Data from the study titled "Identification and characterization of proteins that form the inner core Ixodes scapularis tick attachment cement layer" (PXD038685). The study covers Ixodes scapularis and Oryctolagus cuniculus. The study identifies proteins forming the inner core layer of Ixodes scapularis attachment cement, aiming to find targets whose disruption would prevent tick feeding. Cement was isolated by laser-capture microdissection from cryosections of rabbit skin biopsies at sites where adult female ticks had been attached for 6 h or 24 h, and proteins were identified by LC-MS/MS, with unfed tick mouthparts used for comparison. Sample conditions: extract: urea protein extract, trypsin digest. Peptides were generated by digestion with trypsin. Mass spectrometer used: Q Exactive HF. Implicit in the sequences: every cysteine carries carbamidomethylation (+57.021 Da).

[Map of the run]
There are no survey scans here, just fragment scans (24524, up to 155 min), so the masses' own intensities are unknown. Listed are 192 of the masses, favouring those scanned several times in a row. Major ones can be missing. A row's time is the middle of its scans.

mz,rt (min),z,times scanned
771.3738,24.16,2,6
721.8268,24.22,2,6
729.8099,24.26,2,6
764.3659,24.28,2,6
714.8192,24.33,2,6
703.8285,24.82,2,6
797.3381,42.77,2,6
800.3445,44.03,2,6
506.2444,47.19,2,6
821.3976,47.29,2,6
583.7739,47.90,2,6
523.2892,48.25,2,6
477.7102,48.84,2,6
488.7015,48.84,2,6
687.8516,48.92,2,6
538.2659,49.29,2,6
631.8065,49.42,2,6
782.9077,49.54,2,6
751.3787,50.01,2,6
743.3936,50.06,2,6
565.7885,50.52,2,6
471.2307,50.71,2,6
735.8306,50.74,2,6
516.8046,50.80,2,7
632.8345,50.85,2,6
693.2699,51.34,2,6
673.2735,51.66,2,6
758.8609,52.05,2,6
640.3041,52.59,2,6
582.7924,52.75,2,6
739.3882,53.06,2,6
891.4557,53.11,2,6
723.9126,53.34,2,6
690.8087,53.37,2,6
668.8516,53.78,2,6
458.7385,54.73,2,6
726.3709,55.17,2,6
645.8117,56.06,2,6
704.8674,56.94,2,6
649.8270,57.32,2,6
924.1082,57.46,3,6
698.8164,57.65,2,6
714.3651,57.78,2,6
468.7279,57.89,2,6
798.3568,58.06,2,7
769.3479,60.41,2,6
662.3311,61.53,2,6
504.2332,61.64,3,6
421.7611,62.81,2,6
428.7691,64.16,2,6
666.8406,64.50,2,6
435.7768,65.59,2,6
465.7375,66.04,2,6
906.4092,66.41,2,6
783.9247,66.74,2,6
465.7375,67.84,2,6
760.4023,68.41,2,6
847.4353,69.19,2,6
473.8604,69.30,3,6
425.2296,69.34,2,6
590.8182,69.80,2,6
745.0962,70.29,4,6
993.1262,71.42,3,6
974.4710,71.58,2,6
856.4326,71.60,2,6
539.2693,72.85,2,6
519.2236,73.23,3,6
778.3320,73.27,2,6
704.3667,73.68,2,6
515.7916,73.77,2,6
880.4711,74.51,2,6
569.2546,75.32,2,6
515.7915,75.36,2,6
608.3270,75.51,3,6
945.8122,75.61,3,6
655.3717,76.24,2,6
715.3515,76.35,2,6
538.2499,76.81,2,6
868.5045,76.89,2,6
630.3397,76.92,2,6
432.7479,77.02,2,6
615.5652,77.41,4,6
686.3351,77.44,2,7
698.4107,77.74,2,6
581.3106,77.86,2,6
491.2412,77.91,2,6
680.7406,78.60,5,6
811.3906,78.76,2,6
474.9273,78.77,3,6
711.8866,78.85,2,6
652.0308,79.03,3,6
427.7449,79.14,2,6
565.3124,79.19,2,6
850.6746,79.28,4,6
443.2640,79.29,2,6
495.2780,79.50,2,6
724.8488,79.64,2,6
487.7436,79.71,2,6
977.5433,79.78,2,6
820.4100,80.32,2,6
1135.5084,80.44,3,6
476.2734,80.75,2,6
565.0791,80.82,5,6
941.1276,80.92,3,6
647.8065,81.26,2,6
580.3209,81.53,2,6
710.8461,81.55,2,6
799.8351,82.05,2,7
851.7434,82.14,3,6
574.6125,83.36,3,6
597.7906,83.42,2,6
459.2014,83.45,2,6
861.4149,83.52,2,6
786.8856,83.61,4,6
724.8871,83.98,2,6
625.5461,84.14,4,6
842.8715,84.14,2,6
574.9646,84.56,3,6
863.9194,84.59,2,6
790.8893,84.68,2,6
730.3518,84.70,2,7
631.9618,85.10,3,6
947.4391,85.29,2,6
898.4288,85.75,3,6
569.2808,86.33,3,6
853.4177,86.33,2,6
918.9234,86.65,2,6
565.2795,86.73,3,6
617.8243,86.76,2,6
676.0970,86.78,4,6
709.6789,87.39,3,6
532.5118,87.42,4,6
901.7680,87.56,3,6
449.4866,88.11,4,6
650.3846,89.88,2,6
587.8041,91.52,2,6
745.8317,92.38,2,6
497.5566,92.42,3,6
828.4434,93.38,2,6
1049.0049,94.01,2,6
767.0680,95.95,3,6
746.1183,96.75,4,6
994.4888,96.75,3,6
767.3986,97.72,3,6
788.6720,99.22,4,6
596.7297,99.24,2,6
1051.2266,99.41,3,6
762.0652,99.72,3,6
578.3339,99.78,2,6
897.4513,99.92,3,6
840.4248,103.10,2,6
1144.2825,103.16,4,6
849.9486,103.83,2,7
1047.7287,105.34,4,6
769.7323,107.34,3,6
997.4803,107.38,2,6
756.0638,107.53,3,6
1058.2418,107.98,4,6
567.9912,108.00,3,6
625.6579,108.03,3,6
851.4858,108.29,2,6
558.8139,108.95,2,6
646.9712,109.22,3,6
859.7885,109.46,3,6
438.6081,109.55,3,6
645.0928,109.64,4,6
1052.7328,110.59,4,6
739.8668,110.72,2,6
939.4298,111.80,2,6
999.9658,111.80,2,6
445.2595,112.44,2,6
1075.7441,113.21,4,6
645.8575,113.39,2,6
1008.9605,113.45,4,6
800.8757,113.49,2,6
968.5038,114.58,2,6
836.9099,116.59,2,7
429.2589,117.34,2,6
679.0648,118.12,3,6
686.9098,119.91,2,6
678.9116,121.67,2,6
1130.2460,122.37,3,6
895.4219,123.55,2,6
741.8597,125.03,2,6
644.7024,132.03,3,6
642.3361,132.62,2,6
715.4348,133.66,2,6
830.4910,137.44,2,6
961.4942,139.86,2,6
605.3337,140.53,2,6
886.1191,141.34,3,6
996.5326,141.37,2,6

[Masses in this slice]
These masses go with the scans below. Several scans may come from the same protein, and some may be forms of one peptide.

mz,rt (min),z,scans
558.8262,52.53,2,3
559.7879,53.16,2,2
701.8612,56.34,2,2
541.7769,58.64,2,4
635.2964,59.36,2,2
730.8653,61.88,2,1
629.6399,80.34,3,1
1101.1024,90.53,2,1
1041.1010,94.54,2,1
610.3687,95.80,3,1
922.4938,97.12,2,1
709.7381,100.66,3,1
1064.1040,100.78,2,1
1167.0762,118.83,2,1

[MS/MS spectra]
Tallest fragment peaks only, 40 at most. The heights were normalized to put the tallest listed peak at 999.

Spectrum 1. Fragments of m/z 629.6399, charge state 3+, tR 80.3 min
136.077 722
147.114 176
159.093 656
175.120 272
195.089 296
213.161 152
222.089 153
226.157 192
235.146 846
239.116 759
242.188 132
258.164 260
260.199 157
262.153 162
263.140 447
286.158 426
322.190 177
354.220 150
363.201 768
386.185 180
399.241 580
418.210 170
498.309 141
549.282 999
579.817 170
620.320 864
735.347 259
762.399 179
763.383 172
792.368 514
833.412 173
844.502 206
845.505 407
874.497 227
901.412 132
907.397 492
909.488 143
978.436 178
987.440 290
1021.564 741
Suggested sequence: VYLKEEFADGDAWTSR, high, 99%
Protein: Calreticulin (IscW_ISCW008184, Q68HD1)
Fragment assignments: 549.282 (y4); 620.320 (y5); 235.146 (a2); 363.201 (y3); 136.077 (imm Y); 159.093 (imm W); 792.368 (y7); 907.397 (y8); 263.140 (b2); 175.120 (y1); 735.347 (y6); 978.436 (y9); 262.153 (y2); 242.188 (int(LK))

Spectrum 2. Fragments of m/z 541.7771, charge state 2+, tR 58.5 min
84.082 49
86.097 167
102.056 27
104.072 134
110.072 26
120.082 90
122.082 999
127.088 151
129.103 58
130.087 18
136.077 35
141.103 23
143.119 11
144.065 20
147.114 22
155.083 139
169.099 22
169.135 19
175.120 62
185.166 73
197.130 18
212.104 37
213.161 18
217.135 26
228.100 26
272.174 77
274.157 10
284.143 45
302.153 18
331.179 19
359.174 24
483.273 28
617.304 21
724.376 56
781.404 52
Suggested sequence: GPFGPSGPGGPR, high, 99%
Protein: BIGH3, putative (IscW_ISCW012691, B7QGG3)
Fragment assignments: 127.088 (a2); 155.083 (b2); 120.082 (imm F); 272.174 (y2); 175.120 (y1); 724.376 (y8); 781.404 (y9); 284.143 (b3-H2O); 212.104 (int(GPG)); 483.273 (y5); 359.174 (b4); 331.179 (a4); 302.153 (b3); 274.157 (a3)

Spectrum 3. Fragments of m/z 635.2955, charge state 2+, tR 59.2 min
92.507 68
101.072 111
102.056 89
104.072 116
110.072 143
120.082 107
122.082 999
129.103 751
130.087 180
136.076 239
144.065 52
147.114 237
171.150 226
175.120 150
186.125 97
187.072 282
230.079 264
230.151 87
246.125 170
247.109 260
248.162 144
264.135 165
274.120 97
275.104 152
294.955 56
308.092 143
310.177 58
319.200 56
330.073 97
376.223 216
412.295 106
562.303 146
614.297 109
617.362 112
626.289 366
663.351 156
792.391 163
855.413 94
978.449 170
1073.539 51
Suggested sequence: QYGEETWGATK, high, 99%
Protein: Calreticulin (IscW_ISCW008184, Q68HD1)
Fragment assignments: 129.103 (y1-H2O); 626.289 (precursor-H2O++); 136.076 (imm Y); 147.114 (y1); 376.223 (y4); 130.087 (y1-NH3); 264.135 (a2); 792.391 (y7); 663.351 (y6); 275.104 (b2-NH3); 562.303 (y5); 248.162 (y2); 101.072 (a1); 274.120 (b2-H2O); 102.056 (imm E); 230.151 (y2-H2O); 319.200 (y3)

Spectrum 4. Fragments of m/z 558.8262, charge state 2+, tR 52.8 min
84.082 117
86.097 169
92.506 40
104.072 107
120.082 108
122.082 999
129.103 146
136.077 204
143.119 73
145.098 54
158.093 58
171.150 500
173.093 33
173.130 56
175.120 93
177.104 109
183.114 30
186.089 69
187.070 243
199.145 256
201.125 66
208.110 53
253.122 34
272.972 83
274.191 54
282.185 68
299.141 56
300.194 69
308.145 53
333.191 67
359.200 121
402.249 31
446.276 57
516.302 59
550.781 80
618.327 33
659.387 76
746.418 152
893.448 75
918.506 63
Suggested sequence: VVTASGGVIGTR, high, 99%
Protein: BIGH3, putative (IscW_ISCW012691, B7QGG3)
Fragment assignments: 171.150 (a2); 199.145 (b2); 86.097 (imm L/I); 746.418 (y8); 175.120 (y1); 659.387 (y7); 300.194 (b3); 282.185 (b3-H2O); 333.191 (y3); 918.506 (y10); 158.093 (y1-NH3); 446.276 (y4)

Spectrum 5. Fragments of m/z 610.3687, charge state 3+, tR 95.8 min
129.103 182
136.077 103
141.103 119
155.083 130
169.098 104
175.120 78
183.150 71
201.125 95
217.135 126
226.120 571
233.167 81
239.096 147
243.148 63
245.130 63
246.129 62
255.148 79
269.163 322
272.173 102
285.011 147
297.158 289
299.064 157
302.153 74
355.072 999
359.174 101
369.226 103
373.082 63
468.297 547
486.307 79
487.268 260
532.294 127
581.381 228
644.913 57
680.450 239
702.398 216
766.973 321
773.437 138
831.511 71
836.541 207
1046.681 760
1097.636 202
Suggested sequence: APGAPFGGKPLGVVLPVPR, high, 99%
Protein: BIGH3, putative (IscW_ISCW012691, B7QGG3)
Fragment assignments: 1046.681 (y10); 226.120 (b3); 468.297 (y4); 269.163 (a4); 766.973 (y15++); 297.158 (b4); 487.268 (int(PFGGK)); 680.450 (y6); 581.381 (y5); 836.541 (y8); 155.083 (int(PG)); 217.135 (int(PF-CO)); 141.103 (a2); 169.098 (b2); 272.173 (y2); 359.174 (int(PFGG)); 255.148 (y2-NH3); 175.120 (y1); 302.153 (int(PFG)); 243.148 (int(GGK)); 245.130 (int(PF)); 644.913 (y13++)

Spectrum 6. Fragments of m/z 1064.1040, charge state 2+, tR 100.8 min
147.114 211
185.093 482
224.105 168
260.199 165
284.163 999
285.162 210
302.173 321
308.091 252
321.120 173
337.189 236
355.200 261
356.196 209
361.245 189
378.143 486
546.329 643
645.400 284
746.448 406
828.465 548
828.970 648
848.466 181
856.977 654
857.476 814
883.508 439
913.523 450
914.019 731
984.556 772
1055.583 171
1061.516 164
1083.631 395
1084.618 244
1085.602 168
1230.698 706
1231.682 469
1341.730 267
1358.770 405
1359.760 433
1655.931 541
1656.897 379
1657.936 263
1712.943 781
Suggested sequence: TTVLGPSLQFVTHTVGGATIK, high, 99%
Protein: BIGH3, putative (IscW_ISCW012691, B7QGG3)
Fragment assignments: 284.163 (b3-H2O); 857.476 (y17++ isotope); 1712.943 (y17); 984.556 (y10); 914.019 (y18++ isotope); 1230.698 (y12); 856.977 (y17++); 828.970 (y16++ isotope); 546.329 (y6); 828.465 (y16++); 1655.931 (y16); 185.093 (b2-H2O); 913.523 (y18++); 883.508 (y9); 746.448 (y8); 1358.770 (y13); 1083.631 (y11); 302.173 (b3); 645.400 (y7); 1341.730 (y13-NH3); 355.200 (int(LGPS)); 147.114 (y1); 361.245 (y3); 848.466 (b17++); 1055.583 (precursor-NH3++); 260.199 (y2)

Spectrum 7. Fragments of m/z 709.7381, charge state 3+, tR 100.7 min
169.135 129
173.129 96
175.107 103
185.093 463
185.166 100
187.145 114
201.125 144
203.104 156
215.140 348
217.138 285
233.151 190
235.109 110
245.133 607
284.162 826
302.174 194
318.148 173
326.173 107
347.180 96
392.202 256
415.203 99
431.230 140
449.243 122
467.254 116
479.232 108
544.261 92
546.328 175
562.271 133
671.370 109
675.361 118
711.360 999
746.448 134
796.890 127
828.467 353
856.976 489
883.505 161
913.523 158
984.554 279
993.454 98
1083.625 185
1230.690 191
The same neutral mass as scan 6, at another charge and at about the same time. The peaks in common include scan 6's y8, y9, y10, y11, y12, y16++, y17++ and y18++.
Suggested sequence: TTVLGPSLQFVTHTVGGATIK, high, 99%
Protein: BIGH3, putative (IscW_ISCW012691, B7QGG3)
Fragment assignments: 284.162 (b3-H2O); 856.976 (y17++); 185.093 (b2-H2O); 828.467 (y16++); 215.140 (int(TI)); 984.554 (y10); 302.174 (b3); 1230.690 (y12); 1083.625 (y11); 546.328 (y6); 883.505 (y9); 913.523 (y18++); 203.104 (b2); 201.125 (int(TV)); 746.448 (y8); 187.145 (int(TI-CO)); 671.370 (y13-NH3++); 175.107 (a2); 173.129 (int(TV-CO))

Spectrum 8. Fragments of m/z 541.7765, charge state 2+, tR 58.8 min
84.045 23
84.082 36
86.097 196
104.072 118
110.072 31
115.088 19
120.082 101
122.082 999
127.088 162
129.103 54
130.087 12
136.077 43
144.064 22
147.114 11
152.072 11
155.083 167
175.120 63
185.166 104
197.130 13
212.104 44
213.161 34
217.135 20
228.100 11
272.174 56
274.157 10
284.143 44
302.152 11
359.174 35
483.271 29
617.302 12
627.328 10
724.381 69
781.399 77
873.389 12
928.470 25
Same precursor as scan 2 and at about the same time. Recurring here: scan 2's b2, b3, b4, y1, y2, y5, y8 and y9.
Suggested sequence: GPFGPSGPGGPR, high, 99%
Protein: BIGH3, putative (IscW_ISCW012691, B7QGG3)
Fragment assignments: 155.083 (b2); 127.088 (a2); 120.082 (imm F); 781.399 (y9); 724.381 (y8); 175.120 (y1); 272.174 (y2); 284.143 (b3-H2O); 212.104 (int(GPG)); 359.174 (b4); 483.271 (y5); 928.470 (y10); 302.152 (b3); 274.157 (a3); 627.328 (y7)

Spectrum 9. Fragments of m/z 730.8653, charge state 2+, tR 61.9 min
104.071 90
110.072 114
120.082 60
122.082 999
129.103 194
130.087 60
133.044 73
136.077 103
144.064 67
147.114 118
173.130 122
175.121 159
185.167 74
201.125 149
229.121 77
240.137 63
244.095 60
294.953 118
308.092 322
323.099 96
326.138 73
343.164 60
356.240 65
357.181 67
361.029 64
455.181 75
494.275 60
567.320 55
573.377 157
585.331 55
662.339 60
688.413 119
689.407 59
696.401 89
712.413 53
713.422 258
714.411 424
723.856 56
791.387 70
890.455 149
Suggested sequence: IDNEVVESGELEK, high, 99%
Protein: Calreticulin (IscW_ISCW008184, Q68HD1)
Fragment assignments: 129.103 (y1-H2O); 201.125 (a2); 890.455 (y8); 147.114 (y1); 229.121 (b2); 455.181 (b4-NH3); 326.138 (b3-NH3); 791.387 (y7); 130.087 (y1-NH3); 662.339 (y6); 343.164 (b3)

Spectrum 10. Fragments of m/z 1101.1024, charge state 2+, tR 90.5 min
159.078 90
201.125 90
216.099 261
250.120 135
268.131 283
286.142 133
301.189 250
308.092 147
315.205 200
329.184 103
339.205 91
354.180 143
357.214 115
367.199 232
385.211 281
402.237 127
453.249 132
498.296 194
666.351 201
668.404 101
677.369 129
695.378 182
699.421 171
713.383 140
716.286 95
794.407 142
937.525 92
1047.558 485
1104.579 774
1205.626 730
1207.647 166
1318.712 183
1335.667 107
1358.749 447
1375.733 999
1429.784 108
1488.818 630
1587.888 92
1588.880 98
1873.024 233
Suggested sequence: TGGIPSTVIGLTGPGVQYTSPAK, high, 99%
Protein: BIGH3, putative (IscW_ISCW012691, B7QGG3)
Fragment assignments: 1375.733 (y14); 1104.579 (y11); 1205.626 (y12); 1488.818 (y15); 1047.558 (y10); 268.131 (int(PST-H2O)); 385.211 (y4-NH3); 216.099 (b3); 301.189 (a4); 1873.024 (y19); 666.351 (y6); 315.205 (y3); 498.296 (int(PSTVI)); 1318.712 (y13); 695.378 (b8-H2O); 794.407 (y7); 713.383 (b8); 286.142 (int(PST)); 402.237 (y4); 329.184 (b4); 1588.880 (y16 isotope); 1587.888 (y16); 159.078 (b2); 201.125 (y2-NH3)

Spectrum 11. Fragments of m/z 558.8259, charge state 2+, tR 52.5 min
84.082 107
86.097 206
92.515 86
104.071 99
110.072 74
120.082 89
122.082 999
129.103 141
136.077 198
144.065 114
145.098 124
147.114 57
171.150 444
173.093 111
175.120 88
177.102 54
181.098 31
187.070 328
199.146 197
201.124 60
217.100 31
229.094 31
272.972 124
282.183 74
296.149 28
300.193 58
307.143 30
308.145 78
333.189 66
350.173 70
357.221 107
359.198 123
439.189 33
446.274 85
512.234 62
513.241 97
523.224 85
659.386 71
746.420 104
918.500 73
The same precursor as scan 4 and at about the same time. Recurring here: that scan's b2, b3, y1, y3, y4, y7, y8 and y10.
Suggested sequence: VVTASGGVIGTR, high, 99%
Protein: BIGH3, putative (IscW_ISCW012691, B7QGG3)
Fragment assignments: 171.150 (a2); 86.097 (imm L/I); 199.146 (b2); 746.420 (y8); 175.120 (y1); 446.274 (y4); 282.183 (b3-H2O); 918.500 (y10); 659.386 (y7); 333.189 (y3); 300.193 (b3)

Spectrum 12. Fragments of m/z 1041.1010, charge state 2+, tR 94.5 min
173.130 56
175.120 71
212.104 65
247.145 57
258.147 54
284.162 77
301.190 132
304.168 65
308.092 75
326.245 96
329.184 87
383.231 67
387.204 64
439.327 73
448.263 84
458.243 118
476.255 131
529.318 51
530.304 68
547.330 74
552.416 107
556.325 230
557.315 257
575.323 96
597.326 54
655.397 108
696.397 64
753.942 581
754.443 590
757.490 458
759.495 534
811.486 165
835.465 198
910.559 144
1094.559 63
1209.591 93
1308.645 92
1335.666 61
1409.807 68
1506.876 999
Suggested sequence: ATGVFVPPTTTVVGVVPGVQR, high, 99%
Protein: BIGH3, putative (IscW_ISCW012691, B7QGG3)
Fragment assignments: 1506.876 (y15); 754.443 (y15++ isotope); 753.942 (y15++); 557.315 (b6-H2O); 556.325 (y5); 811.486 (y8); 910.559 (y9); 301.190 (a4); 476.255 (b5); 458.243 (b5-H2O); 655.397 (y6); 575.323 (b6); 329.184 (b4); 547.330 (y11-NH3++); 175.120 (y1); 304.168 (int(GVF)); 212.104 (b3-H2O); 247.145 (int(VF)); 258.147 (int(TGV)); 597.326 (int(PPTTTV))

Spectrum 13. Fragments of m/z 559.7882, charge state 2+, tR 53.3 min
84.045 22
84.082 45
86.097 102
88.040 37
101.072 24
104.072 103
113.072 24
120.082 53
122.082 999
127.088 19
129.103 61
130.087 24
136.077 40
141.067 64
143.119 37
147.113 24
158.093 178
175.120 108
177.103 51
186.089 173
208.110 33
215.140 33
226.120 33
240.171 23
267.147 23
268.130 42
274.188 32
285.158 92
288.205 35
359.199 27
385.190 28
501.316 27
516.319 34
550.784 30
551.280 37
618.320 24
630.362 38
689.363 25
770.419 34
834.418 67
Suggested sequence: NAVGM(ox)ENVLR, high, 99%
Protein: BIGH3, putative (IscW_ISCW012691, B7QGG3)
Fragment assignments: 158.093 (a2); 186.089 (b2); 175.120 (y1); 86.097 (imm L/I); 285.158 (b3); 834.418 (y7); 268.130 (b3-NH3); 630.362 (y5); 551.280 (precursor-NH3++); 288.205 (y2); 770.419 (y7-CH4SO); 550.784 (precursor-H2O++); 501.316 (y4); 267.147 (b3-H2O); 84.045 (imm E-H2O)

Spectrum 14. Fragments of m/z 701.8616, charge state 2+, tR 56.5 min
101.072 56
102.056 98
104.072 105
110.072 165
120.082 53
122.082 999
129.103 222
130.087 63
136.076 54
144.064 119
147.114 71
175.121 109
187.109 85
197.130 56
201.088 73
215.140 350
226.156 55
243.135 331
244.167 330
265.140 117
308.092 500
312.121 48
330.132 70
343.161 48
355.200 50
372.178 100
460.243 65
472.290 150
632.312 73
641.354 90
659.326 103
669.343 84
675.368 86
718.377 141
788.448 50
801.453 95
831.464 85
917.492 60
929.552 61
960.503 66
Suggested sequence: ELEAELDAEQKK, high, 99%
Protein: Myosin-7B (MYH7B, G1SH73, Oryctolagus cuniculus)
Fragment assignments: 215.140 (a2); 243.135 (b2); 129.103 (y1-H2O); 718.377 (y6); 372.178 (b3); 102.056 (a1); 831.464 (y7); 147.114 (y1); 330.132 (int(EAE)); 960.503 (y8); 130.087 (y1-NH3); 101.072 (imm Q); 312.121 (int(EAE-H2O))
Further peaks fit a co-eluting peptide: DVQEKDTIPLSR, charge 2, m/z 700.88; its peaks: 175.121 (y1); 343.161 (b3); 472.290 (y4); 801.453 (y7); 929.552 (y8)

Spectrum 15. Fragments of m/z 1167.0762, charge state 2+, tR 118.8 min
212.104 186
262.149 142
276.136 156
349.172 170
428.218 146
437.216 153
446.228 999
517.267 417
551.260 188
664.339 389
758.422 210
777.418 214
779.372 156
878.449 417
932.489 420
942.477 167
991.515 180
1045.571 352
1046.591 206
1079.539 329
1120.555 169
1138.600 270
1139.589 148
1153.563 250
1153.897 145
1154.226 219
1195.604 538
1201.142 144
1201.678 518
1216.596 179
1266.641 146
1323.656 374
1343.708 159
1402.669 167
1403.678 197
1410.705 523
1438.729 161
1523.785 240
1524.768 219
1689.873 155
Suggested sequence: FAGLEEYLSGAGPYTLFAPSDK, high, 99%
Protein: BIGH3, putative (IscW_ISCW012691, B7QGG3)
Fragment assignments: 446.228 (y4); 1195.604 (y11); 1410.705 (y14); 517.267 (y5); 878.449 (y8); 664.339 (y6); 1323.656 (y13); 1138.600 (y10); 1523.785 (y15); 777.418 (y7); 349.172 (y3); 1120.555 (y10-H2O); 276.136 (b3); 428.218 (y4-H2O); 1266.641 (y12)

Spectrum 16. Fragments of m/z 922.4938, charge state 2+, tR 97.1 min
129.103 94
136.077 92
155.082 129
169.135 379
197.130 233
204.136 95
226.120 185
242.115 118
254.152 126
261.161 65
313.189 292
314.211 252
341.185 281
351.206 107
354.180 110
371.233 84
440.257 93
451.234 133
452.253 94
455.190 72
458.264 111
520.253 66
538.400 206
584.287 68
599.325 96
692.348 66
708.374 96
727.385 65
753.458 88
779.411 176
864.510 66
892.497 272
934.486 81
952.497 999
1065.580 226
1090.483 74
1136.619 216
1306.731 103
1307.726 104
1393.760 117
Suggested sequence: PAGPQSGLALPGAQFTFGK, high, 99%
Protein: BIGH3, putative (IscW_ISCW012691, B7QGG3)
Fragment assignments: 952.497 (y9); 892.497 (b10); 1065.580 (y10); 1136.619 (y11); 226.120 (b3); 779.411 (b9); 451.234 (b5); 155.082 (int(GP)); 1393.760 (y14); 354.180 (int(AGPQ)); 351.206 (y3); 1307.726 (y13 isotope); 1306.731 (y13); 708.374 (b8); 599.325 (y5); 204.136 (y2); 452.253 (y4); 129.103 (y1-H2O); 934.486 (y9-H2O); 520.253 (b6-H2O); 727.385 (y6)

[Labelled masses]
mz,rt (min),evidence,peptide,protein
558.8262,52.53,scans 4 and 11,VVTASGGVIGTR,"BIGH3, putative (B7QGG3)"
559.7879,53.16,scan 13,NAVGM(ox)ENVLR,"BIGH3, putative (B7QGG3)"
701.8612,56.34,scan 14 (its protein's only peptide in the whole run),ELEAELDAEQKK,MYH7B (rests on one peptide)
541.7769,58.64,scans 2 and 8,GPFGPSGPGGPR,"BIGH3, putative (B7QGG3)"
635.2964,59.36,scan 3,QYGEETWGATK,Calreticulin (Q68HD1)
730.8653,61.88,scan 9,IDNEVVESGELEK,Calreticulin (Q68HD1)
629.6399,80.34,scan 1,VYLKEEFADGDAWTSR,Calreticulin (Q68HD1)
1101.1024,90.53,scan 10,TGGIPSTVIGLTGPGVQYTSPAK,"BIGH3, putative (B7QGG3)"
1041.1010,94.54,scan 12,ATGVFVPPTTTVVGVVPGVQR,"BIGH3, putative (B7QGG3)"
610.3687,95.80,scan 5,APGAPFGGKPLGVVLPVPR,"BIGH3, putative (B7QGG3)"
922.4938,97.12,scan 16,PAGPQSGLALPGAQFTFGK,"BIGH3, putative (B7QGG3)"
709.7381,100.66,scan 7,TTVLGPSLQFVTHTVGGATIK,"BIGH3, putative (B7QGG3)"
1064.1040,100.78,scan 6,TTVLGPSLQFVTHTVGGATIK,"BIGH3, putative (B7QGG3)"
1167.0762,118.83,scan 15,FAGLEEYLSGAGPYTLFAPSDK,"BIGH3, putative (B7QGG3)"

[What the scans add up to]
- Scans 1, 3 and 9: 3 peptides of Calreticulin (IscW_ISCW008184, Q68HD1). These scans cover residues 20-35, 186-198 and 341-351 of its 413 residues.
- Scans 2, 4, 5, 6, 7, 8, 10, 11, 12, 13, 15 and 16: 9 peptides of BIGH3, putative (IscW_ISCW012691, B7QGG3). These scans cover residues 7-18, 31-89, 101-144, 255-266, 307-328 and 332-341 of its 413 residues.